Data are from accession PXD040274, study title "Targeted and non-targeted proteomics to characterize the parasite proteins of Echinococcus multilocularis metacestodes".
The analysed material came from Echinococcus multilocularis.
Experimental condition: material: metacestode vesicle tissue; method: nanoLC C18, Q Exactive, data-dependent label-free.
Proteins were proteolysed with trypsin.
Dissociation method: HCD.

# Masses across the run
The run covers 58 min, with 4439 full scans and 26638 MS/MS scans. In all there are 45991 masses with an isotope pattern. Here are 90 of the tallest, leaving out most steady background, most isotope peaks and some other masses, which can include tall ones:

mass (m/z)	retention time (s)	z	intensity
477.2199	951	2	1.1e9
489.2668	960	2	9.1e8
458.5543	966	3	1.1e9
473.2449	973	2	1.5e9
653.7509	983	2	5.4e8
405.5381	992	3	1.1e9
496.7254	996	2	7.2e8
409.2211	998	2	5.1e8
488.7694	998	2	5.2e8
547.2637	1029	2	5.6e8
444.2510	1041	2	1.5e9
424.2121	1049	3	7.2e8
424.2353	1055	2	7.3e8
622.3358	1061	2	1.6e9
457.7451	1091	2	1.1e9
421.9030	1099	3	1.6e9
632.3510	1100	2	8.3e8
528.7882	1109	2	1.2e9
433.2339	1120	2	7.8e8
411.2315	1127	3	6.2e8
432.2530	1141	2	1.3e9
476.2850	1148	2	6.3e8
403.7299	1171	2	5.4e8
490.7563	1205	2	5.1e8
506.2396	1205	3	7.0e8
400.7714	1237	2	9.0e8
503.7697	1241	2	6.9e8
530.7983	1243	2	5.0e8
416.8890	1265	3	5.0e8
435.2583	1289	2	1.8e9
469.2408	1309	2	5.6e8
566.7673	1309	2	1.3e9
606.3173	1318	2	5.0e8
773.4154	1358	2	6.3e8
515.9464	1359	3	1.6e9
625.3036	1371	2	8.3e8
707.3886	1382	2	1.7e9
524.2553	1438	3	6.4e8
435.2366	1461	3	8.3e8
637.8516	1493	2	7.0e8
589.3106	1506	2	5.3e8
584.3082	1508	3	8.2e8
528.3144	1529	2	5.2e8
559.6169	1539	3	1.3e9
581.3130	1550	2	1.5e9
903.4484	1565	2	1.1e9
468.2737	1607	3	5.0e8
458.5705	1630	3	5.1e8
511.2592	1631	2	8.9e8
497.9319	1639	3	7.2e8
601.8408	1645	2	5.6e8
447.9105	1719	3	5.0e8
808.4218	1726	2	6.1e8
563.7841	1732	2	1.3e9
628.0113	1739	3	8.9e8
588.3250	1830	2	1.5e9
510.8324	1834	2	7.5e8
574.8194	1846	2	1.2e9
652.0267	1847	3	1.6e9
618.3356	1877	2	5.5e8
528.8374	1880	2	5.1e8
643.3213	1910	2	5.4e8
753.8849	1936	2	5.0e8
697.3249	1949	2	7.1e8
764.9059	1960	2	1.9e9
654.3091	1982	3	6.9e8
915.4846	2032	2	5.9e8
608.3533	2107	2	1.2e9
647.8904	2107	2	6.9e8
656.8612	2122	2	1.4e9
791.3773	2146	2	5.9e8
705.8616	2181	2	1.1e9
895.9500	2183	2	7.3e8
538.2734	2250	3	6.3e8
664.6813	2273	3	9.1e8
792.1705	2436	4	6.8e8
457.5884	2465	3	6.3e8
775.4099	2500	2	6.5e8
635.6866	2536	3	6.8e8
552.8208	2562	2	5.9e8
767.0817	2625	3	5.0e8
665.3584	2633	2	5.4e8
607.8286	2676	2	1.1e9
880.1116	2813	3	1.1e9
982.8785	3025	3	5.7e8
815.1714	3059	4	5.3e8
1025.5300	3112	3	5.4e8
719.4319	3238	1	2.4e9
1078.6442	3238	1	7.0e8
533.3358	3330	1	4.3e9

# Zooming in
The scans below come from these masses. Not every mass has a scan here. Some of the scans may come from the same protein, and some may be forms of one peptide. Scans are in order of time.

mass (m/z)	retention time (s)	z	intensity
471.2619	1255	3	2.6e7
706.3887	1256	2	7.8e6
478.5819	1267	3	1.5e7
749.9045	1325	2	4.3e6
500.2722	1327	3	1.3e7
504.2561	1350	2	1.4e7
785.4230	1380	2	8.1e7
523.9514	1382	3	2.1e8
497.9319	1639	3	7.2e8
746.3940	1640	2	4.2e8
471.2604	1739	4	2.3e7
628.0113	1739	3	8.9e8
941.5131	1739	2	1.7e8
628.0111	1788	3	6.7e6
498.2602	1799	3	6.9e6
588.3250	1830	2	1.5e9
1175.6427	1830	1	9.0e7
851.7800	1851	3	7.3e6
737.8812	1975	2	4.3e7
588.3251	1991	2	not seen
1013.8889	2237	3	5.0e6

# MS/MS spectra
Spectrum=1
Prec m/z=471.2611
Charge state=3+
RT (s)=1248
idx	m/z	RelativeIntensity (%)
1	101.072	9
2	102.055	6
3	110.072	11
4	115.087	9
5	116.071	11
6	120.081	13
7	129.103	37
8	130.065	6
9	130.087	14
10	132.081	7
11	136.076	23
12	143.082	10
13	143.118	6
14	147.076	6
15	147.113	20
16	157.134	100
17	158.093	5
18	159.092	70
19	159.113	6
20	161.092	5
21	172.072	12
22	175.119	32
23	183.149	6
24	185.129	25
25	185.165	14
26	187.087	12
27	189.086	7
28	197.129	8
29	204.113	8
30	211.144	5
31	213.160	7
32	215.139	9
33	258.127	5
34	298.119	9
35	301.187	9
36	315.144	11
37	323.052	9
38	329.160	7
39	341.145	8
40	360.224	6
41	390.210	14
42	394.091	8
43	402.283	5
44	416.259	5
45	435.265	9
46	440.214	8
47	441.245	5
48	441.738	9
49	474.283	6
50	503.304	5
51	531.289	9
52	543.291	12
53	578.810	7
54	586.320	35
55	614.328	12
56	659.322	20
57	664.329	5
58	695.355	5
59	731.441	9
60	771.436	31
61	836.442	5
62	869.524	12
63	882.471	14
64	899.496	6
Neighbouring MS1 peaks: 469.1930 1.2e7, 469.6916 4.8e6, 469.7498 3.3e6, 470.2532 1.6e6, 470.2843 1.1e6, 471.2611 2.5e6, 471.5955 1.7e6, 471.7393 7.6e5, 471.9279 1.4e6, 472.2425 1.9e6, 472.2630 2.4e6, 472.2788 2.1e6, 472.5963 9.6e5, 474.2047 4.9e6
Labelled peaks:
mz,ion
147.113,y(1) +K
360.224,y(3) +NV
586.320,y(5) +PE
771.436,y(7) +GK
899.496,y(8) +Q
543.291,y(9)^2 +W
578.810,y(10)^2 +A
614.328,y(11)^2 +A
185.129,b(2) +AI
129.103,y(1)-H2O
130.087,y(1)-NH3
882.471,y(8)-NH3
441.245,y(8)-H2O^2
441.738,y(8)-NH3^2
157.134,a(2)
115.087,AA-CO internal
143.082,AA internal
315.144,WQ internal
329.160,AAW internal
341.145,PEN internal
440.214,PENV internal
101.072,Q immonium
102.055,E immonium
159.092,W immonium
Leading candidate: AIAAWQGKPENVK (prob. 99%)
Protein: Fructose-bisphosphate aldolase (FBPA, Q9GP32)

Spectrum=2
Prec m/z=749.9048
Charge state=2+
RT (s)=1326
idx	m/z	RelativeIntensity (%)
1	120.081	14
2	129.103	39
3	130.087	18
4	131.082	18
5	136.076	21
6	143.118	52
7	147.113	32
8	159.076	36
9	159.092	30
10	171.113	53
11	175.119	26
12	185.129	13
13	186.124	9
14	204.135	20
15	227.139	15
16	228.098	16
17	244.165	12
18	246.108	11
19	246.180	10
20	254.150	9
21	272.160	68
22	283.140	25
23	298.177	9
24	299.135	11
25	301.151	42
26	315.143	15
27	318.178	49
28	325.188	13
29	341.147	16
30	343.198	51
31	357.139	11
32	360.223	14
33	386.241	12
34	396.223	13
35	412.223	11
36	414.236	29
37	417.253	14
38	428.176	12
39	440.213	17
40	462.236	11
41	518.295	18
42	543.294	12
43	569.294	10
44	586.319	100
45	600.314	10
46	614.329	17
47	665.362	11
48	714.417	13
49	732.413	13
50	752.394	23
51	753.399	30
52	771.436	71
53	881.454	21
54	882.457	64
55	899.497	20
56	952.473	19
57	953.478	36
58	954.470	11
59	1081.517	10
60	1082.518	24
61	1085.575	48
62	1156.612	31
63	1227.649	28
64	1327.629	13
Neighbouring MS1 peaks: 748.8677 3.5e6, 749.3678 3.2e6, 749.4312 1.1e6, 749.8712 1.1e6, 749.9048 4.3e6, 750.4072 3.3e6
Against scan 1, this peptide measures about 87.03 Da heavier. Shared peaks include that scan's y(1), y(3), y(5), y(7), y(8), y(9)^2 and y(11)^2. Shifted by that mass: that scan's b(2) to 272.160 (b(3) here).
Labelled peaks:
mz,ion
147.113,y(1) +K
246.180,y(2) +V
360.223,y(3) +N
586.319,y(5) +PE
714.417,y(6) +K
771.436,y(7) +G
899.497,y(8) +Q
1085.575,y(9) +W
543.294,y(9)^2
1156.612,y(10) +A
1227.649,y(11) +A
614.329,y(11)^2
159.076,b(2) +SA
272.160,b(3) +I
343.198,b(4) +A
414.236,b(5) +A
600.314,b(6) +W
129.103,y(1)-H2O
130.087,y(1)-NH3
569.294,y(5)-NH3
254.150,b(3)-H2O
325.188,b(4)-H2O
396.223,b(5)-H2O
131.082,a(2)
244.165,a(3)
386.241,a(5)
185.129,AI internal
186.124,GK internal
315.143,WQ internal
341.147,PEN internal
412.223,GKPE internal
440.213,PENV internal
159.092,W immonium
Leading candidate: SAIAAWQGKPENVK (prob. 99%)
Protein: Fructose-bisphosphate aldolase (FBPA, Q9GP32)

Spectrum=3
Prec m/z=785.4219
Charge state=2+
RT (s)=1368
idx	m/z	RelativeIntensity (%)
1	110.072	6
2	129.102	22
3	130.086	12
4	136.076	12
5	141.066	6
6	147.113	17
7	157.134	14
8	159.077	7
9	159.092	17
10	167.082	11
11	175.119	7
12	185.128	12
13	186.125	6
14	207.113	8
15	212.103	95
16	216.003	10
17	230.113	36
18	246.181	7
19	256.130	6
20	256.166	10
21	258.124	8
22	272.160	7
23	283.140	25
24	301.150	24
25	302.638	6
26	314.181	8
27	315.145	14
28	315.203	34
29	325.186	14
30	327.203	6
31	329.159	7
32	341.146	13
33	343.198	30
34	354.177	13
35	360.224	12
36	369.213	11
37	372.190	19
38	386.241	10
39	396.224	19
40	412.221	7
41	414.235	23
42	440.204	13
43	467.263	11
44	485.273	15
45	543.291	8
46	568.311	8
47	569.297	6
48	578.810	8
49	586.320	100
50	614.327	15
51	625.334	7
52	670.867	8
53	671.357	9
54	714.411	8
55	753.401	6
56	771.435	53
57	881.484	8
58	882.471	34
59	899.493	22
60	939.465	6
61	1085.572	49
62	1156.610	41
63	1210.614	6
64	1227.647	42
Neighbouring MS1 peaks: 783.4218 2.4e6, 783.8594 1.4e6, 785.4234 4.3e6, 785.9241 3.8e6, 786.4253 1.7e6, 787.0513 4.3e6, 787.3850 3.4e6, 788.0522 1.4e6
Compared with scan 2, this peptide measures about 71.03 Da heavier. Shared peaks include that scan's y(6), y(7), y(8), y(9), y(9)^2, y(10), y(11) and y(11)^2. Moved by the same mass: that scan's b(2) to 230.113 (b(3) here), b(3) to 343.198 (b(4) here), b(4) to 414.235 (b(5) here), b(5) to 485.273 (b(6) here), b(6) to 671.357 (b(7) here).
Labelled peaks:
mz,ion
147.113,y(1) +K
246.181,y(2) +V
360.224,y(3) +N
586.320,y(5) +PE
714.411,y(6) +K
771.435,y(7) +G
899.493,y(8) +Q
1085.572,y(9) +W
543.291,y(9)^2
1156.610,y(10) +A
578.810,y(10)^2
1227.647,y(11) +A
614.327,y(11)^2
670.867,y(12)^2 +I
159.077,b(2) +AS
230.113,b(3) +A
343.198,b(4) +I
414.235,b(5) +A
485.273,b(6) +A
671.357,b(7) +W
1210.614,b(12)
129.102,y(1)-H2O
130.086,y(1)-NH3
568.311,y(5)-H2O
569.297,y(5)-NH3
881.484,y(8)-H2O
882.471,y(8)-NH3
141.066,b(2)-H2O
212.103,b(3)-H2O
325.186,b(4)-H2O
396.224,b(5)-H2O
467.263,b(6)-H2O
315.203,a(4)
386.241,a(5)
157.134,AI-CO internal
185.128,AI internal
186.125,GK internal
256.166,AIA internal
258.124,AW internal
272.160,SAI internal
314.181,QGK internal
315.145,WQ internal
327.203,AIAA internal
329.159,AAW internal
341.146,PEN internal
412.221,GKPE internal
159.092,W immonium
Leading candidate: ASAIAAWQGKPENVK (prob. 99%)
Protein: Fructose-bisphosphate aldolase (FBPA, Q9GP32)

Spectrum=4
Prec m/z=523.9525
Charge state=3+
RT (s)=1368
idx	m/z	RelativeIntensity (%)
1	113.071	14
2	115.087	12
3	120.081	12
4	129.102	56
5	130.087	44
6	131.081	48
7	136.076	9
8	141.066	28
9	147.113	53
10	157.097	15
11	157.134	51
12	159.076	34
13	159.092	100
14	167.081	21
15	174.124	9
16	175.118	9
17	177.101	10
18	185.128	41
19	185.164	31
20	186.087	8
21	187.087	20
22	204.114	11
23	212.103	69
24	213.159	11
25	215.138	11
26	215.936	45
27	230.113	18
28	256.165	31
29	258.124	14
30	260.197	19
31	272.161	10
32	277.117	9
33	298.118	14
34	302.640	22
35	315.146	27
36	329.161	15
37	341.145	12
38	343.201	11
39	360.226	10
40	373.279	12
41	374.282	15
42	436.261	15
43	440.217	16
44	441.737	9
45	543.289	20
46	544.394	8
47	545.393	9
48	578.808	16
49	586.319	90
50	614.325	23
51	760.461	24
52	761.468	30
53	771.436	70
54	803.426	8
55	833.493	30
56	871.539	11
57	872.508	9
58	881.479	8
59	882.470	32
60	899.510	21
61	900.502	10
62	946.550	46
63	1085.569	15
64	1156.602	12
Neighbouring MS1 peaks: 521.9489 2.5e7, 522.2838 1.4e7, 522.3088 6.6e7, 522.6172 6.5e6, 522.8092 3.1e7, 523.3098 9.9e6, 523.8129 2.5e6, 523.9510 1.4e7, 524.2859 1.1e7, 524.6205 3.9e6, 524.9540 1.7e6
Same neutral mass as scan 3, in a different charge state and at about the same time. Recurring here: scan 3's y(5), y(7), y(8), y(9), y(9)^2, y(10), y(10)^2 and y(11)^2.
Labelled peaks:
mz,ion
147.113,y(1) +K
360.226,y(3) +NV
586.319,y(5) +PE
771.436,y(7) +GK
899.510,y(8) +Q
1085.569,y(9) +W
543.289,y(9)^2
1156.602,y(10) +A
578.808,y(10)^2
614.325,y(11)^2 +A
159.076,b(2) +AS
230.113,b(3) +A
343.201,b(4) +I
129.102,y(1)-H2O
130.087,y(1)-NH3
881.479,y(8)-H2O
882.470,y(8)-NH3
441.737,y(8)-NH3^2
141.066,b(2)-H2O
212.103,b(3)-H2O
131.081,a(2)
157.134,AI-CO internal
185.128,AI internal
186.087,QG internal
256.165,AIA internal
258.124,AW internal
272.161,SAI internal
315.146,WQ internal
329.161,AAW internal
341.145,PEN internal
440.217,PENV internal
159.092,W immonium
Leading candidate: ASAIAAWQGKPENVK (prob. 99%)
Protein: Fructose-bisphosphate aldolase (FBPA, Q9GP32)

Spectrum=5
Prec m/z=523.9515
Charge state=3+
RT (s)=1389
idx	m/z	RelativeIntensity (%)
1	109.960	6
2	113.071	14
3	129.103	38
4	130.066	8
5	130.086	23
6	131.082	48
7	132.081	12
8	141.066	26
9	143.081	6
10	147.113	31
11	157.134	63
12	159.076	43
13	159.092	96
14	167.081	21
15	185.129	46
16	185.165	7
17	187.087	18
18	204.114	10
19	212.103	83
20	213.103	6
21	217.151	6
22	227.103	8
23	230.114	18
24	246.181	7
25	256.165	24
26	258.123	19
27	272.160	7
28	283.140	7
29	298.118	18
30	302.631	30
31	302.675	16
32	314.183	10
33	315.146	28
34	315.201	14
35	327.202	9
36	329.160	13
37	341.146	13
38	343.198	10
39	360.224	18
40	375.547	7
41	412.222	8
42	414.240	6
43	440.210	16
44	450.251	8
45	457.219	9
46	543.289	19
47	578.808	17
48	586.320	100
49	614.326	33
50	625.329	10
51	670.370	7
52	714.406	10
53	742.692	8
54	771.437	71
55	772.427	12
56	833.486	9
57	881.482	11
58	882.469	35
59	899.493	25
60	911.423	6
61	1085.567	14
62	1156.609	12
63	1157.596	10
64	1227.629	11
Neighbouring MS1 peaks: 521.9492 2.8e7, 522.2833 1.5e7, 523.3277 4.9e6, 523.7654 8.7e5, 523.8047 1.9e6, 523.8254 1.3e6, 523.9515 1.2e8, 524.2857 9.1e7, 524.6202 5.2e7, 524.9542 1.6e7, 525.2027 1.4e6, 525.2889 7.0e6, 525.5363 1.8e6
Same precursor as scan 4 and at about the same time. Recurring here: scan 4's y(5), y(7), y(8), y(9), y(9)^2, y(10), y(10)^2 and y(11)^2.
Labelled peaks:
mz,ion
147.113,y(1) +K
246.181,y(2) +V
360.224,y(3) +N
586.320,y(5) +PE
714.406,y(6) +K
771.437,y(7) +G
899.493,y(8) +Q
450.251,y(8)^2
1085.567,y(9) +W
543.289,y(9)^2
1156.609,y(10) +A
578.808,y(10)^2
614.326,y(11)^2 +A
159.076,b(2) +AS
230.114,b(3) +A
343.198,b(4) +I
414.240,b(5) +A
129.103,y(1)-H2O
130.086,y(1)-NH3
881.482,y(8)-H2O
882.469,y(8)-NH3
141.066,b(2)-H2O
212.103,b(3)-H2O
131.082,a(2)
315.201,a(4)
143.081,AA internal
157.134,AI-CO internal
185.129,AI internal
227.103,PE internal
256.165,AIA internal
258.123,AW internal
272.160,SAI internal
314.183,QGK internal
315.146,WQ internal
327.202,AIAA internal
329.160,AAW internal
341.146,PEN internal
412.222,GKPE internal
457.219,AAWQ internal
159.092,W immonium
Leading candidate: ASAIAAWQGKPENVK (prob. 99%)
Protein: Fructose-bisphosphate aldolase (FBPA, Q9GP32)

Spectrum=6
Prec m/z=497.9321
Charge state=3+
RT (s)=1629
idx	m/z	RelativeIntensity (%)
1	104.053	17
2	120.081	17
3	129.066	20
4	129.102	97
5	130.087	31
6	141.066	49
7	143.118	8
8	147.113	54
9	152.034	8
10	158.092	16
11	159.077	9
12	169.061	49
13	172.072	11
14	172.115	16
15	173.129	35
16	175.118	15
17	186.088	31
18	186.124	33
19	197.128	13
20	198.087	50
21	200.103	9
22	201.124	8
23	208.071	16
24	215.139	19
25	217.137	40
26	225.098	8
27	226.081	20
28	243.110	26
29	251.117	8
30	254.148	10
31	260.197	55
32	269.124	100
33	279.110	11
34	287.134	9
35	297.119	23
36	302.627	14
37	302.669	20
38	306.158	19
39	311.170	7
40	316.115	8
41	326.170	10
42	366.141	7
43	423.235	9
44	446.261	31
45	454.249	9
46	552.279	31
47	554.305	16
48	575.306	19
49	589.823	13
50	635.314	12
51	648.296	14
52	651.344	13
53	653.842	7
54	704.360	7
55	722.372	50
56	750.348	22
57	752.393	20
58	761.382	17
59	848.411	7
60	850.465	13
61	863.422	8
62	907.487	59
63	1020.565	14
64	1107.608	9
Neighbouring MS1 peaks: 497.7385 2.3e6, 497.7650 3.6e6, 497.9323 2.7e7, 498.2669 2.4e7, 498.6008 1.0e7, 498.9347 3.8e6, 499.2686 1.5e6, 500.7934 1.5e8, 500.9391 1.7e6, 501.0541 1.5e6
Labelled peaks:
mz,ion
147.113,y(1) +K
260.197,y(2) +L
446.261,y(4) +GE
575.306,y(5) +E
722.372,y(6) +F
850.465,y(7) +K
907.487,y(8) +G
454.249,y(8)^2
1020.565,y(9) +L
1107.608,y(10) +S
554.305,y(10)^2
589.823,y(11)^2 +A
186.088,b(2) +AN
243.110,b(3) +G
552.279,b(12)^2
129.102,y(1)-H2O
130.087,y(1)-NH3
704.360,y(6)-H2O
169.061,b(2)-NH3
225.098,b(3)-H2O
226.081,b(3)-NH3
297.119,b(4)-NH3
752.393,b(9)-H2O
158.092,a(2)
129.066,GA internal
141.066,AS-H2O internal
159.077,AS internal
172.072,NG internal
173.129,SL-CO internal
186.124,GK internal
200.103,GAA internal
201.124,SL internal
287.134,GAAS internal
316.115,EGE internal
120.081,F immonium
Leading candidate: ANGAASLGKFEGELK (prob. 99%)
Protein: Fructose-bisphosphate aldolase (FBPA, Q9GP32)

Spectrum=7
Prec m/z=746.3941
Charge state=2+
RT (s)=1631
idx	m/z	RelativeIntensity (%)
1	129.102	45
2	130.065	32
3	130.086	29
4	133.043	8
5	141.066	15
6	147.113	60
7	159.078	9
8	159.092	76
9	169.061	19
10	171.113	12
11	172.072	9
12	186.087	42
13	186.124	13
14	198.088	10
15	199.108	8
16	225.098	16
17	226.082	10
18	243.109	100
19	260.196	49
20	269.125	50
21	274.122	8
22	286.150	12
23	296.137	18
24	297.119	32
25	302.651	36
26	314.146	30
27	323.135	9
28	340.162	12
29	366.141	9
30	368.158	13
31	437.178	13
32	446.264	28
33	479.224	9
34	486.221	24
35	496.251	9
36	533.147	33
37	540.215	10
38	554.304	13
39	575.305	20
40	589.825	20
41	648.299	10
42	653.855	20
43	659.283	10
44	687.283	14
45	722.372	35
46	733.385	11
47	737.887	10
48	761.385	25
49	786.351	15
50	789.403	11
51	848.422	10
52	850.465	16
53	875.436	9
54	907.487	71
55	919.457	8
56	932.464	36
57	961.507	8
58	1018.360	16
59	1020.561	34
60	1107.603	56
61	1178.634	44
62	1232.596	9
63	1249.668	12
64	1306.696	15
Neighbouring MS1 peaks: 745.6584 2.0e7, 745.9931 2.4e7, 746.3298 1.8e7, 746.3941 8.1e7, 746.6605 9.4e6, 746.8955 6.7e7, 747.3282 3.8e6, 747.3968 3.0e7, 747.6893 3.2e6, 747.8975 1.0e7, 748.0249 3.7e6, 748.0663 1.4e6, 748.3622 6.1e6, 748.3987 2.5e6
The same neutral mass as scan 6, in a different charge state and at about the same time. Shared peaks include scan 6's y(5), y(6), y(7), y(8), y(9), y(10), y(10)^2 and y(11)^2.
Labelled peaks:
mz,ion
147.113,y(1) +K
260.196,y(2) +L
446.264,y(4) +GE
575.305,y(5) +E
722.372,y(6) +F
850.465,y(7) +K
907.487,y(8) +G
1020.561,y(9) +L
1107.603,y(10) +S
554.304,y(10)^2
1178.634,y(11) +A
589.825,y(11)^2
1249.668,y(12) +A
1306.696,y(13) +G
653.855,y(13)^2
186.087,b(2) +AN
243.109,b(3) +G
314.146,b(4) +A
1232.596,b(13)
129.102,y(1)-H2O
130.086,y(1)-NH3
169.061,b(2)-NH3
225.098,b(3)-H2O
226.082,b(3)-NH3
296.137,b(4)-H2O
297.119,b(4)-NH3
368.158,b(5)-NH3
286.150,a(4)
737.887,precursor-NH3^2
141.066,AS-H2O internal
159.078,AS internal
171.113,LG internal
172.072,NG internal
186.124,GK internal
Leading candidate: ANGAASLGKFEGELK (prob. 99%)
Protein: Fructose-bisphosphate aldolase (FBPA, Q9GP32)
Likely interfering peptide: TPTGEPC(cam)C(cam)DWVGSGGSGHFVK/3 at m/z 745.66, with b(2) 199.108, b(5) 486.221, y(9) 875.436, y(10) 932.464, b(9) 1018.360

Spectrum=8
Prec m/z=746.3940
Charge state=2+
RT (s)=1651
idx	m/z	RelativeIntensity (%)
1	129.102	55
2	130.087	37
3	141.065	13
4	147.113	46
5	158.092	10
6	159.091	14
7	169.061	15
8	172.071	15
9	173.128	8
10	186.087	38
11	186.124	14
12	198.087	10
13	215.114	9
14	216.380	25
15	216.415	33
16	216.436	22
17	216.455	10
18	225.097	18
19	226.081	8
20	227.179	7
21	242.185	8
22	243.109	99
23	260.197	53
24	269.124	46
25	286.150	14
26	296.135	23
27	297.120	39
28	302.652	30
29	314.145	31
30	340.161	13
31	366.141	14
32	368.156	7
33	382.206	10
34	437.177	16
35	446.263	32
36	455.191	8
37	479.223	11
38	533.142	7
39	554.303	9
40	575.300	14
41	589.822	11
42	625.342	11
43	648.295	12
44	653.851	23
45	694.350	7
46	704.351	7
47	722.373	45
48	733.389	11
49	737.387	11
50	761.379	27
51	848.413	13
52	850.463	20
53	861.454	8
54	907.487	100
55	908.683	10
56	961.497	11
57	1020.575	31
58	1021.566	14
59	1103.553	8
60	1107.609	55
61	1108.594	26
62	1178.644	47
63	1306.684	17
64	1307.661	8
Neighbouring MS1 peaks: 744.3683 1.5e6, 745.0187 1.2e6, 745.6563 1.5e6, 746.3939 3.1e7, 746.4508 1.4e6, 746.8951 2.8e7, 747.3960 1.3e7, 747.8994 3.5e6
The same precursor as scan 7 and at about the same time. The peaks in common include that scan's y(8), y(9), y(10), y(10)^2, y(11), y(11)^2, y(13) and y(13)^2.
Labelled peaks:
mz,ion
147.113,y(1) +K
260.197,y(2) +L
446.263,y(4) +GE
575.300,y(5) +E
722.373,y(6) +F
850.463,y(7) +K
907.487,y(8) +G
1020.575,y(9) +L
1107.609,y(10) +S
554.303,y(10)^2
1178.644,y(11) +A
589.822,y(11)^2
625.342,y(12)^2 +A
1306.684,y(13) +G
653.851,y(13)^2
186.087,b(2) +AN
243.109,b(3) +G
314.145,b(4) +A
1103.553,b(12)
129.102,y(1)-H2O
130.087,y(1)-NH3
242.185,y(2)-H2O
704.351,y(6)-H2O
169.061,b(2)-NH3
225.097,b(3)-H2O
226.081,b(3)-NH3
296.135,b(4)-H2O
297.120,b(4)-NH3
368.156,b(5)-NH3
455.191,b(6)-NH3
158.092,a(2)
215.114,a(3)
286.150,a(4)
737.387,precursor-H2O^2
172.071,NG internal
186.124,GK internal
Leading candidate: ANGAASLGKFEGELK (prob. 98%)
Protein: Fructose-bisphosphate aldolase (FBPA, Q9GP32)

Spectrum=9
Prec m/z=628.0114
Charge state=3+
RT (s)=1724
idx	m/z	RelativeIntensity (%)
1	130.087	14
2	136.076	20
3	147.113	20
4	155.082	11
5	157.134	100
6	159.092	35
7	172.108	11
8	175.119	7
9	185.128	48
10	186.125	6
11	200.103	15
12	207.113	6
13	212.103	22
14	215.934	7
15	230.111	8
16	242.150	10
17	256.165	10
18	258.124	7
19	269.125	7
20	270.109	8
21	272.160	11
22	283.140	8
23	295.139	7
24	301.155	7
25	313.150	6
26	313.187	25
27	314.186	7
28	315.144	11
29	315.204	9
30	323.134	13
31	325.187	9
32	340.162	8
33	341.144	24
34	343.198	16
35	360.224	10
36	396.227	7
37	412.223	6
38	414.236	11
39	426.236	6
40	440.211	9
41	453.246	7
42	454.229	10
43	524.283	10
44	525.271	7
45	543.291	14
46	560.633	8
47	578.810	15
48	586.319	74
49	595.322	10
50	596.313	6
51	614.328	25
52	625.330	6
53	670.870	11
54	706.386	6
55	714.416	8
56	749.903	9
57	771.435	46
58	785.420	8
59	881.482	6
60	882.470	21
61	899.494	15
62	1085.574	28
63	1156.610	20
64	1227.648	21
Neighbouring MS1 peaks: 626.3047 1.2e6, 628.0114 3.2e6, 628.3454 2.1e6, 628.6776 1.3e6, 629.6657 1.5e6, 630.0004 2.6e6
Relative to scan 4, the neutral mass is about 312.18 Da heavier. The peaks in common include that scan's y(5), y(7), y(8), y(9), y(9)^2, y(10), y(10)^2 and y(11)^2.
Labelled peaks:
mz,ion
147.113,y(1) +K
360.224,y(3) +NV
586.319,y(5) +PE
714.416,y(6) +K
771.435,y(7) +G
899.494,y(8) +Q
1085.574,y(9) +W
543.291,y(9)^2
1156.610,y(10) +A
578.810,y(10)^2
1227.648,y(11) +A
614.328,y(11)^2
670.870,y(12)^2 +I
706.386,y(13)^2 +A
749.903,y(14)^2 +S
785.420,y(15)^2 +A
185.128,b(2) +AL
313.187,b(3) +Q
130.087,y(1)-NH3
343.198,y(3)-NH3
881.482,y(8)-H2O
882.470,y(8)-NH3
453.246,b(5)-H2O
454.229,b(5)-NH3
524.283,b(6)-H2O
525.271,b(6)-NH3
157.134,a(2)
172.108,QA-CO internal
186.125,GK internal
200.103,QA internal
242.150,LQ internal
256.165,AIA internal
258.124,AW internal
272.160,SAI internal
315.144,WQ internal
323.134,PEN-H2O internal
341.144,PEN internal
440.211,PENV internal
159.092,W immonium
Leading candidate: ALQASAIAAWQGKPENVK (prob. 99%)
Protein: Fructose-bisphosphate aldolase (FBPA, Q9GP32)

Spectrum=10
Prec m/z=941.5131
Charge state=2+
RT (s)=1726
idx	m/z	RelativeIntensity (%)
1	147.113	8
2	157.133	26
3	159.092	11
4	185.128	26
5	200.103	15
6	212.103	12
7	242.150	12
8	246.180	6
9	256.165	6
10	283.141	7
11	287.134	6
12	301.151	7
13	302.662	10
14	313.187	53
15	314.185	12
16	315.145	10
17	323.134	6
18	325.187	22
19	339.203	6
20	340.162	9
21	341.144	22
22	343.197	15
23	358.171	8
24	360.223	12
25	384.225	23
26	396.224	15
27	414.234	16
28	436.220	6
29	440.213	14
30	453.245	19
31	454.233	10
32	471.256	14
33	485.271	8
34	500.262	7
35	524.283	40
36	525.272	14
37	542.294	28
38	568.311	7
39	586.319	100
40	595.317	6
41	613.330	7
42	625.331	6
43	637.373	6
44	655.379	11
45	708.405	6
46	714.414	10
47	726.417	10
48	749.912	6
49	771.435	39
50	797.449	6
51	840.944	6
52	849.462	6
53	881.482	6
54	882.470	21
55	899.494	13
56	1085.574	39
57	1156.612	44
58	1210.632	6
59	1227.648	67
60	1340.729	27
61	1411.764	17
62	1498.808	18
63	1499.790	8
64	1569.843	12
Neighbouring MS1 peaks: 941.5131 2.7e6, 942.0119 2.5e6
The same neutral mass as scan 9, at another charge and at about the same time. Shared peaks include that scan's y(5), y(6), y(7), y(8), y(9), y(10), y(11) and y(14)^2.
Labelled peaks:
mz,ion
147.113,y(1) +K
246.180,y(2) +V
360.223,y(3) +N
586.319,y(5) +PE
714.414,y(6) +K
771.435,y(7) +G
899.494,y(8) +Q
1085.574,y(9) +W
1156.612,y(10) +A
1227.648,y(11) +A
1340.729,y(12) +I
1411.764,y(13) +A
1498.808,y(14) +S
749.912,y(14)^2
1569.843,y(15) +A
849.462,y(16)^2 +Q
185.128,b(2) +AL
313.187,b(3) +Q
384.225,b(4) +A
471.256,b(5) +S
542.294,b(6) +A
655.379,b(7) +I
726.417,b(8) +A
797.449,b(9) +A
343.197,y(3)-NH3
568.311,y(5)-H2O
881.482,y(8)-H2O
882.470,y(8)-NH3
1210.632,y(11)-NH3
840.944,y(16)-NH3^2
453.245,b(5)-H2O
454.233,b(5)-NH3
524.283,b(6)-H2O
525.272,b(6)-NH3
637.373,b(7)-H2O
708.405,b(8)-H2O
157.133,a(2)
200.103,QA internal
242.150,LQ internal
256.165,AIA internal
287.134,QAS internal
315.145,WQ internal
323.134,PEN-H2O internal
341.144,PEN internal
358.171,QASA internal
440.213,PENV internal
500.262,WQGK internal
159.092,W immonium
Leading candidate: ALQASAIAAWQGKPENVK (prob. 99%)
Protein: Fructose-bisphosphate aldolase (FBPA, Q9GP32)

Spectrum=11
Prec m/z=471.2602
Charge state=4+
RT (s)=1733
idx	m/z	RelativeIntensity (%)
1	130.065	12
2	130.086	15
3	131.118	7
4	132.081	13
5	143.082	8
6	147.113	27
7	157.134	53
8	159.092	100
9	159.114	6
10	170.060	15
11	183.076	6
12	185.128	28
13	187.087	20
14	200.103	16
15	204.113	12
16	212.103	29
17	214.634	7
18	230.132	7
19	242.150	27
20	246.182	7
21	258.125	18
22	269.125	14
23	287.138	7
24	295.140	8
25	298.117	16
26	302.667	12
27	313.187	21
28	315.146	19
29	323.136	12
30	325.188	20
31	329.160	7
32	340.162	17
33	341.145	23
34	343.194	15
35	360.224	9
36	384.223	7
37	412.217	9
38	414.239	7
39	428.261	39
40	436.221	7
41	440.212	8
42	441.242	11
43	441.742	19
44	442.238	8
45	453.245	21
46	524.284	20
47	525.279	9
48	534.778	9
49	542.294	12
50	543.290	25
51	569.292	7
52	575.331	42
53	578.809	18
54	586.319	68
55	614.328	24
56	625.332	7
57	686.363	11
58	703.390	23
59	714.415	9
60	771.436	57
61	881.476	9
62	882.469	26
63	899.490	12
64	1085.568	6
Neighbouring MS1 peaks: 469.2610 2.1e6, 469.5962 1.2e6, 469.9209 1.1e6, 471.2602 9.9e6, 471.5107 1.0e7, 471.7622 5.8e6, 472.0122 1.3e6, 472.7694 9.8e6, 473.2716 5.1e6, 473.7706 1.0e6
The same neutral mass as scan 10, at another charge and at about the same time. Shared peaks include scan 10's y(1), y(2), y(3), y(5), y(6), y(7), y(8) and y(9).
Labelled peaks:
mz,ion
147.113,y(1) +K
246.182,y(2) +V
360.224,y(3) +N
586.319,y(5) +PE
714.415,y(6) +K
771.436,y(7) +G
899.490,y(8) +Q
1085.568,y(9) +W
543.290,y(9)^2
578.809,y(10)^2 +A
614.328,y(11)^2 +A
185.128,b(2) +AL
313.187,b(3) +Q
384.223,b(4) +A
542.294,b(6) +SA
130.086,y(1)-NH3
343.194,y(3)-NH3
569.292,y(5)-NH3
881.476,y(8)-H2O
882.469,y(8)-NH3
441.242,y(8)-H2O^2
441.742,y(8)-NH3^2
534.778,y(9)-NH3^2
453.245,b(5)-H2O
524.284,b(6)-H2O
157.134,a(2)
143.082,AA internal
200.103,QA internal
242.150,LQ internal
258.125,AW internal
315.146,WQ internal
323.136,PEN-H2O internal
329.160,AAW internal
341.145,PEN internal
412.217,GKPE internal
440.212,PENV internal
159.092,W immonium
Leading candidate: ALQASAIAAWQGKPENVK (prob. 99%)
Protein: Fructose-bisphosphate aldolase (FBPA, Q9GP32)

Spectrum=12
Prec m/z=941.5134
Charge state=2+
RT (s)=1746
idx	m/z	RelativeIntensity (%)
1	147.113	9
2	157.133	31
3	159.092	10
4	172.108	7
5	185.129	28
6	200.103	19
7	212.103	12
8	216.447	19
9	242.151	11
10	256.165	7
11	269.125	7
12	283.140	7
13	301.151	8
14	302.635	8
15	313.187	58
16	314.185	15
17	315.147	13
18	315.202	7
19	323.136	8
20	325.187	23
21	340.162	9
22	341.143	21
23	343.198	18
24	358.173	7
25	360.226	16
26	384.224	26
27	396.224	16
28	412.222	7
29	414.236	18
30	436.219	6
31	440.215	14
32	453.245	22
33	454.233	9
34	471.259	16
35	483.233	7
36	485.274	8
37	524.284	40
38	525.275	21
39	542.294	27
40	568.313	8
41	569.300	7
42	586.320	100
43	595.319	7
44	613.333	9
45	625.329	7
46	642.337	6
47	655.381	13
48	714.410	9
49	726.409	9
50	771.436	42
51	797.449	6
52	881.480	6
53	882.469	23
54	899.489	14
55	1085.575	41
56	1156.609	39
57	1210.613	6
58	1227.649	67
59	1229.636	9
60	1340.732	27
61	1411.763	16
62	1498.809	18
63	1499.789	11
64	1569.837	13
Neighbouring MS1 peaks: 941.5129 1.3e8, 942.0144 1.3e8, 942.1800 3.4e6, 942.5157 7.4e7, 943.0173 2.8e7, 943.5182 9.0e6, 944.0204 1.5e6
Same neutral mass as scan 9, in a different charge state and at about the same time. The peaks in common include that scan's y(3), y(5), y(6), y(7), y(8), y(9), y(10) and y(11).
Labelled peaks:
mz,ion
147.113,y(1) +K
360.226,y(3) +NV
586.320,y(5) +PE
714.410,y(6) +K
771.436,y(7) +G
899.489,y(8) +Q
1085.575,y(9) +W
1156.609,y(10) +A
1227.649,y(11) +A
1340.732,y(12) +I
1411.763,y(13) +A
1498.809,y(14) +S
1569.837,y(15) +A
185.129,b(2) +AL
313.187,b(3) +Q
384.224,b(4) +A
471.259,b(5) +S
542.294,b(6) +A
655.381,b(7) +I
726.409,b(8) +A
797.449,b(9) +A
343.198,y(3)-NH3
568.313,y(5)-H2O
569.300,y(5)-NH3
881.480,y(8)-H2O
882.469,y(8)-NH3
1210.613,y(11)-NH3
453.245,b(5)-H2O
454.233,b(5)-NH3
524.284,b(6)-H2O
157.133,a(2)
172.108,QA-CO internal
200.103,QA internal
242.151,LQ internal
256.165,AIA internal
315.147,WQ internal
323.136,PEN-H2O internal
341.143,PEN internal
358.173,QASA internal
412.222,GKPE internal
440.215,PENV internal
159.092,W immonium
Leading candidate: ALQASAIAAWQGKPENVK (prob. 99%)
Protein: Fructose-bisphosphate aldolase (FBPA, Q9GP32)

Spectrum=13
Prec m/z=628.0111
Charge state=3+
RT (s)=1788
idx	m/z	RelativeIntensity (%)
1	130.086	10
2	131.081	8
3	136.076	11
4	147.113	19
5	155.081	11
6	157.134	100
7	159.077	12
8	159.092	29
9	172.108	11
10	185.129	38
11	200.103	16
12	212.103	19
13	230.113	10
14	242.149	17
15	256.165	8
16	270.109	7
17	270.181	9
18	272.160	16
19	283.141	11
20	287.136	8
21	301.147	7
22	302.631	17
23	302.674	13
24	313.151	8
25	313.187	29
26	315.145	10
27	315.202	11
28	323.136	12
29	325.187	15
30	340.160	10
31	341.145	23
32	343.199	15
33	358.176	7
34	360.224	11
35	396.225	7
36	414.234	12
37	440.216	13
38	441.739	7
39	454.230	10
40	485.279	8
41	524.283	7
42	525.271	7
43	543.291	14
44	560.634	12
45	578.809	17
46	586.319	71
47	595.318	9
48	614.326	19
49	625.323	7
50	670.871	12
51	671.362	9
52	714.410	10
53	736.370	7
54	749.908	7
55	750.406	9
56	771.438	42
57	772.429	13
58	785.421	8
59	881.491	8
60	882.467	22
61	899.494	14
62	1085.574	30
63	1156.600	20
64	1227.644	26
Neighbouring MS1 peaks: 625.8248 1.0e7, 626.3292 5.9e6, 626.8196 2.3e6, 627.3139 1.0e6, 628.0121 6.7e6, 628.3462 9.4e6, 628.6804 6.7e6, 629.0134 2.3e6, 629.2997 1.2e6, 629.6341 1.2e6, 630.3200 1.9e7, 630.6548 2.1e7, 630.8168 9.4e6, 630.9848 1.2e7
The same neutral mass as scan 10, in a different charge state. The peaks in common include scan 10's y(5), y(6), y(7), y(8), y(9), y(10), y(11) and y(14)^2.
Labelled peaks:
mz,ion
147.113,y(1) +K
360.224,y(3) +NV
586.319,y(5) +PE
714.410,y(6) +K
771.438,y(7) +G
899.494,y(8) +Q
1085.574,y(9) +W
543.291,y(9)^2
1156.600,y(10) +A
578.809,y(10)^2
1227.644,y(11) +A
614.326,y(11)^2
670.871,y(12)^2 +I
749.908,y(14)^2 +SA
785.421,y(15)^2 +A
185.129,b(2) +AL
313.187,b(3) +Q
130.086,y(1)-NH3
343.199,y(3)-NH3
881.491,y(8)-H2O
882.467,y(8)-NH3
441.739,y(8)-NH3^2
454.230,b(5)-NH3
524.283,b(6)-H2O
525.271,b(6)-NH3
157.134,a(2)
131.081,AS-CO internal
159.077,AS internal
172.108,QA-CO internal
200.103,QA internal
212.103,ASA-H2O internal
230.113,ASA internal
242.149,LQ internal
256.165,AIA internal
272.160,SAI internal
287.136,QAS internal
315.145,WQ internal
323.136,PEN-H2O internal
341.145,PEN internal
440.216,PENV internal
159.092,W immonium
750.406,y(14)^2 iso1
Leading candidate: ALQASAIAAWQGKPENVK (prob. 99%)
Protein: Fructose-bisphosphate aldolase (FBPA, Q9GP32)

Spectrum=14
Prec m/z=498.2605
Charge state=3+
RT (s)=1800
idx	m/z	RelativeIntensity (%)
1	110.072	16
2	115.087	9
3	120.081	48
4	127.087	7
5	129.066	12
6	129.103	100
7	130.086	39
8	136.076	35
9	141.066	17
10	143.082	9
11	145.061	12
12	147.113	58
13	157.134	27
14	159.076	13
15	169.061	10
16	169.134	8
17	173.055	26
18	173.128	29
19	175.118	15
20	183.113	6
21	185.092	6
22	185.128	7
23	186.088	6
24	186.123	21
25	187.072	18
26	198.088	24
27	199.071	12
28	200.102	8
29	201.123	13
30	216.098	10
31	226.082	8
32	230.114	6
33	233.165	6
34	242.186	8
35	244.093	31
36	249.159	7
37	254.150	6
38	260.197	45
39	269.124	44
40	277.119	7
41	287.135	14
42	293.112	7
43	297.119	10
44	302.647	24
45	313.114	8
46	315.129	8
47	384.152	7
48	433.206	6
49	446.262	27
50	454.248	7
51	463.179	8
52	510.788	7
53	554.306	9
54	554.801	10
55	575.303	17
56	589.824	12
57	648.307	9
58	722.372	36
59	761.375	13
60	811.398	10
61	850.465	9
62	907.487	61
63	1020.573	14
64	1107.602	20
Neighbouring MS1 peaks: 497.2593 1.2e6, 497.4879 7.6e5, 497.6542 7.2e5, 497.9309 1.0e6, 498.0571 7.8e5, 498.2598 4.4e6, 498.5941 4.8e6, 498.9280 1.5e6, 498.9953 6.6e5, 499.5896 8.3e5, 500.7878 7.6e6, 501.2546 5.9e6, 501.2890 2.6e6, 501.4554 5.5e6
Against scan 6, the neutral mass is about 0.99 Da heavier. Shared peaks include scan 6's y(6), y(7), y(8), y(8)^2, y(9), y(10), y(10)^2 and y(11)^2. Moved by the same mass: that scan's b(2) to 187.072, b(3) to 244.093.
Labelled peaks:
mz,ion
147.113,y(1) +K
260.197,y(2) +L
446.262,y(4) +GE
575.303,y(5) +E
722.372,y(6) +F
850.465,y(7) +K
907.487,y(8) +G
454.248,y(8)^2
1020.573,y(9) +L
510.788,y(9)^2
1107.602,y(10) +S
554.306,y(10)^2
589.824,y(11)^2 +A
187.072,b(2) +AN(deam)
244.093,b(3) +G
315.129,b(4) +A
129.103,y(1)-H2O
130.086,y(1)-NH3
242.186,y(2)-H2O
169.061,b(2)-H2O
226.082,b(3)-H2O
297.119,b(4)-H2O
159.076,a(2)
216.098,a(3)
287.135,a(4)
115.087,AA-CO internal
129.066,GA internal
143.082,AA internal
145.061,N(deam)G-CO internal
173.055,N(deam)G internal
173.128,SL-CO internal
183.113,SL-H2O internal
186.123,GK internal
200.102,GAA internal
201.123,SL internal
230.114,AAS internal
277.119,FE internal
463.179,FEGE internal
120.081,F immonium
Leading candidate: AN(deam)GAASLGKFEGELK (prob. 95%)
Protein: Fructose-bisphosphate aldolase (FBPA, Q9GP32)

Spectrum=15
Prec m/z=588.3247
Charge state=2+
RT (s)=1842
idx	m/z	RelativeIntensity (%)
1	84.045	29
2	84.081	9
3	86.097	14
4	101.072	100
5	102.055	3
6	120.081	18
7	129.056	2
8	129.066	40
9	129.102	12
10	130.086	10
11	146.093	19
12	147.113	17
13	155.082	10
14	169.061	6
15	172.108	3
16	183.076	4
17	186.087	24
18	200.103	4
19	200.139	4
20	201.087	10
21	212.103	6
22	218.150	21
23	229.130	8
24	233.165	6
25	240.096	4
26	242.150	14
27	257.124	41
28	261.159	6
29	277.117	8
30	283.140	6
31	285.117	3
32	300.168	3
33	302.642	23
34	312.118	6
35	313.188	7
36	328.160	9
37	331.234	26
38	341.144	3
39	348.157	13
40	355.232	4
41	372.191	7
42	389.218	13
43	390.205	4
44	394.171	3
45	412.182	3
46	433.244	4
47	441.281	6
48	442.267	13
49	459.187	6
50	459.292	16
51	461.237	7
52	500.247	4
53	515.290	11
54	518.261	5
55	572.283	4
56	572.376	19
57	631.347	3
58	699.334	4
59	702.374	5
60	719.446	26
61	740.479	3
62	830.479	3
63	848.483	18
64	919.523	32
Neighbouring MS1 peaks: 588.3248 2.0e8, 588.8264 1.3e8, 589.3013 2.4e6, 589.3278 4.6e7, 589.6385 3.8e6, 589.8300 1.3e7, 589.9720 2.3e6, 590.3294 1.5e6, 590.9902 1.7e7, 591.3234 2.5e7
Labelled peaks:
mz,ion
147.113,y(1) +K
218.150,y(2) +A
331.234,y(3) +L
459.292,y(4) +Q
572.376,y(5) +L
719.446,y(6) +F
848.483,y(7) +E
919.523,y(8) +A
129.066,b(2) +AG
257.124,b(3) +Q
328.160,b(4) +A
129.102,y(1)-H2O
130.086,y(1)-NH3
200.139,y(2)-H2O
441.281,y(4)-H2O
442.267,y(4)-NH3
830.479,y(7)-H2O
515.290,y(9)-H2O^2
240.096,b(3)-NH3
101.072,a(2)
229.130,a(3)
300.168,a(4)
172.108,QA-CO internal
183.076,AE-H2O internal
186.087,GQ internal
200.103,QA internal
201.087,AE internal
233.165,FL-CO internal
242.150,LQ internal
261.159,FL internal
277.117,EF internal
313.188,QLA internal
348.157,AEF internal
355.232,LQL internal
372.191,EFL-H2O internal
389.218,FLQ internal
390.205,EFL internal
461.237,AEFL internal
518.261,EFLQ internal
84.045,E-H2O immonium
84.081,K-NH3 immonium
86.097,L/I immonium
102.055,E immonium
120.081,F immonium
Leading candidate: AGQAEFLQLAK (prob. 99%)
Protein: Fructose-bisphosphate aldolase (FBPA, Q9GP32)

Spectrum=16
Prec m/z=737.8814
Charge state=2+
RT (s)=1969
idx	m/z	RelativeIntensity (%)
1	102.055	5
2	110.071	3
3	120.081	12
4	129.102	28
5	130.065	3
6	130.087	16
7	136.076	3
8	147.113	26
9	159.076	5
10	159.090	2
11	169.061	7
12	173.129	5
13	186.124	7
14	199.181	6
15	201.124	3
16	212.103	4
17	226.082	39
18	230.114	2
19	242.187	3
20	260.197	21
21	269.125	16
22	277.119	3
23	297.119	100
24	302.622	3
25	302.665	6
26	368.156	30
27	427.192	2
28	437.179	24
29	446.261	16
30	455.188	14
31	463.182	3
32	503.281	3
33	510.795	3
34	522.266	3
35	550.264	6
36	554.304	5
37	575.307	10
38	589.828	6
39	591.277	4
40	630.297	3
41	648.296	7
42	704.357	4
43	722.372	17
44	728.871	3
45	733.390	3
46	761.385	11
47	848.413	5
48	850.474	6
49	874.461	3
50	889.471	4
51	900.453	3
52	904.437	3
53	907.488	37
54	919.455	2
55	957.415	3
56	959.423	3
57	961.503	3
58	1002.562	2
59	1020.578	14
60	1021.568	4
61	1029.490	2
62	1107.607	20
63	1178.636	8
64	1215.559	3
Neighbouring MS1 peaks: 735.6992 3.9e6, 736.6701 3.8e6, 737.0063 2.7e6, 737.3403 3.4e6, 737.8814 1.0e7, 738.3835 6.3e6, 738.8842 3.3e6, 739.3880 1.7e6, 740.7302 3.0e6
Relative to scan 8, the neutral mass is about 17.03 Da lighter. The peaks in common include that scan's y(6), y(7), y(8), y(9), y(10), y(10)^2, y(11) and y(11)^2. Shifted by that mass: that scan's b(2) to 169.061, b(3) to 226.082, b(4) to 297.119.
Labelled peaks:
mz,ion
147.113,y(1) +K
260.197,y(2) +L
446.261,y(4) +GE
575.307,y(5) +E
722.372,y(6) +F
850.474,y(7) +K
907.488,y(8) +G
1020.578,y(9) +L
510.795,y(9)^2
1107.607,y(10) +S
554.304,y(10)^2
1178.636,y(11) +A
589.828,y(11)^2
169.061,b(2) +AN(-nh3)
226.082,b(3) +G
297.119,b(4) +A
368.156,b(5) +A
455.188,b(6) +S
900.453,b(10)
1029.490,b(11) +E
1215.559,b(13) +GE
129.102,y(1)-H2O
130.087,y(1)-NH3
242.187,y(2)-H2O
704.357,y(6)-H2O
889.471,y(8)-H2O
1002.562,y(9)-H2O
437.179,b(6)-H2O
550.264,b(7)-H2O
269.125,a(4)
427.192,a(6)
728.871,precursor-H2O^2
159.076,AS internal
173.129,SL-CO internal
186.124,GK internal
201.124,SL internal
212.103,AAS-H2O internal
230.114,AAS internal
277.119,FE internal
463.182,FEGE internal
102.055,E immonium
120.081,F immonium
Leading candidate: AN(-nh3)GAASLGKFEGELK (prob. 75%)
Protein: Fructose-bisphosphate aldolase (FBPA, Q9GP32), if the peptide is right

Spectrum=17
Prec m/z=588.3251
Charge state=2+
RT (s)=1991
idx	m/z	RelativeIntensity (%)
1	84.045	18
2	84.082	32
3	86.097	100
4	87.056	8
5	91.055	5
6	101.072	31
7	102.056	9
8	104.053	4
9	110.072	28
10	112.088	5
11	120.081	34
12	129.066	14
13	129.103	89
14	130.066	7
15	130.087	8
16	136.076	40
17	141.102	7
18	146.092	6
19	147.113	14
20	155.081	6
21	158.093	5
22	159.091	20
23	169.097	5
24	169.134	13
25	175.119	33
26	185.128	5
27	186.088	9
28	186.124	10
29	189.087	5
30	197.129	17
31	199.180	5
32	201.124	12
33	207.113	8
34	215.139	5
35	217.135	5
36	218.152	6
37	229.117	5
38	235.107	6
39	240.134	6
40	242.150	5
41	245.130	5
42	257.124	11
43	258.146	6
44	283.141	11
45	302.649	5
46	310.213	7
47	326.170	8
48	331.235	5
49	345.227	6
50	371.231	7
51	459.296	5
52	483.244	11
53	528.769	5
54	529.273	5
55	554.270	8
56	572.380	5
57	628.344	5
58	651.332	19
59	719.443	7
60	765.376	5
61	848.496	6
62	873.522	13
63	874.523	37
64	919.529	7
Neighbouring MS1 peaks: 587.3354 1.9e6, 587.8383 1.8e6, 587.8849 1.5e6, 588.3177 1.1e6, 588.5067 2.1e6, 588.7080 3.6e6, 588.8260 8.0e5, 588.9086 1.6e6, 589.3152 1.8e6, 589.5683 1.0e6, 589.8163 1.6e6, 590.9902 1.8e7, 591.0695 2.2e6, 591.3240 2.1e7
Same precursor as scan 15, but 2 min later. Shared peaks include that scan's y(1), y(2), y(3), y(4), y(5), y(6), y(7) and y(8).
Labelled peaks:
mz,ion
147.113,y(1) +K
218.152,y(2) +A
331.235,y(3) +L
459.296,y(4) +Q
572.380,y(5) +L
719.443,y(6) +F
848.496,y(7) +E
919.529,y(8) +A
129.066,b(2) +AG
257.124,b(3) +Q
129.103,y(1)-H2O
130.087,y(1)-NH3
201.124,y(2)-NH3
101.072,a(2)
84.045,E-H2O immonium
84.082,K-NH3 immonium
86.097,L/I immonium
102.056,E immonium
120.081,F immonium
Leading candidate: AGQAEFLQLAK (prob. 99%)
Protein: Fructose-bisphosphate aldolase (FBPA, Q9GP32)

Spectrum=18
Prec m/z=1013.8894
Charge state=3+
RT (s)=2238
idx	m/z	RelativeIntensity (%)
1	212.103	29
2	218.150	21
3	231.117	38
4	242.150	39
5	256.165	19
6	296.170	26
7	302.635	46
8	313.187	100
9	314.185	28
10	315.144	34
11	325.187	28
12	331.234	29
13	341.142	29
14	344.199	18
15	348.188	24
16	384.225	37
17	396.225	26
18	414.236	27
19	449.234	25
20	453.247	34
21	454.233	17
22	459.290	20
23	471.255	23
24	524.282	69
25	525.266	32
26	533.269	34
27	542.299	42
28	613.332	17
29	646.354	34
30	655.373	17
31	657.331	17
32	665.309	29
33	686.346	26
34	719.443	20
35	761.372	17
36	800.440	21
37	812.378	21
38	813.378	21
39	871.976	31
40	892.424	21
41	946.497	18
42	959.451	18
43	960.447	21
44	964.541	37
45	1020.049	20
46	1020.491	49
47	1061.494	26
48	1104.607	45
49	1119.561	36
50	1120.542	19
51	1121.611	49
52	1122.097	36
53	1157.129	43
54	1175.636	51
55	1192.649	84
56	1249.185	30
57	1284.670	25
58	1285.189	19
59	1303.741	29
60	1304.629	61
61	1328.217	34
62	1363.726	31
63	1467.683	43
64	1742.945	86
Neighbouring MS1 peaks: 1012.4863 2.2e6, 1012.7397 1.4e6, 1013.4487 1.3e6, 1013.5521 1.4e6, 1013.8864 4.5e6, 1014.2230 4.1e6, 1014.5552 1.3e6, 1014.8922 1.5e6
Labelled peaks:
mz,ion
218.150,y(2) +AK
331.234,y(3) +L
459.290,y(4) +Q
719.443,y(6) +FL
1104.607,y(10)
1175.636,y(11) +A
1303.741,y(12) +K
1742.945,y(16)
871.976,y(16)^2
964.541,y(18)^2 +GK
1121.611,y(20)^2 +WQ
1157.129,y(21)^2 +A
1192.649,y(22)^2 +A
1249.185,y(23)^2 +I
1328.217,y(25)^2 +SA
1363.726,y(26)^2 +A
313.187,b(3) +ALQ
384.225,b(4) +A
471.255,b(5) +S
542.299,b(6) +A
655.373,b(7) +I
1020.049,y(19)-NH3^2
453.247,b(5)-H2O
454.233,b(5)-NH3
524.282,b(6)-H2O
525.266,b(6)-NH3
242.150,LQ internal
256.165,AIA internal
314.185,QGK internal
315.144,WQ internal
Leading candidate: ALQASAIAAWQGKPENVKAGQAEFLQLAK picked at isotope +1 (prob. 99%)
Protein: Fructose-bisphosphate aldolase (FBPA, Q9GP32)

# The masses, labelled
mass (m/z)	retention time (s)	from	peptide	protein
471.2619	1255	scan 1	AIAAWQGKPENVK	FBPA
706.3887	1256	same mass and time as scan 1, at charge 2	AIAAWQGKPENVK	FBPA
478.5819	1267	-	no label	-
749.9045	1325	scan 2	SAIAAWQGKPENVK	FBPA
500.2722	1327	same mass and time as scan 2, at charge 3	SAIAAWQGKPENVK	FBPA
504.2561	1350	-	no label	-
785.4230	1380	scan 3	ASAIAAWQGKPENVK	FBPA
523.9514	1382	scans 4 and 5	ASAIAAWQGKPENVK	FBPA
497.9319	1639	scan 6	ANGAASLGKFEGELK	FBPA
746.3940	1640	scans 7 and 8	ANGAASLGKFEGELK	FBPA
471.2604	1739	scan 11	ALQASAIAAWQGKPENVK	FBPA
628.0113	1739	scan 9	ALQASAIAAWQGKPENVK	FBPA
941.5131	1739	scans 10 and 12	ALQASAIAAWQGKPENVK	FBPA
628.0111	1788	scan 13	ALQASAIAAWQGKPENVK	FBPA
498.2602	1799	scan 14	AN(deam)GAASLGKFEGELK	FBPA
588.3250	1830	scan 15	AGQAEFLQLAK	FBPA
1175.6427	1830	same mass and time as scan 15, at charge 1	AGQAEFLQLAK	FBPA
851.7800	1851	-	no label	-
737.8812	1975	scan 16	AN(-nh3)GAASLGKFEGELK (uncertain)	FBPA, if the peptide is right
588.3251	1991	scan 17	AGQAEFLQLAK	FBPA
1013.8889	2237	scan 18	ALQASAIAAWQGKPENVKAGQAEFLQLAK picked at isotope +1	FBPA

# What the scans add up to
- Scans 1, 2, 3, 4, 5, 6, 7, 8, 9, 10, 11, 12, 13, 14, 15, 17 and 18: 7 peptides of Fructose-bisphosphate aldolase (FBPA, Q9GP32). These scans cover residues 305-348 of its 363 residues. Scan 16 may belong here too.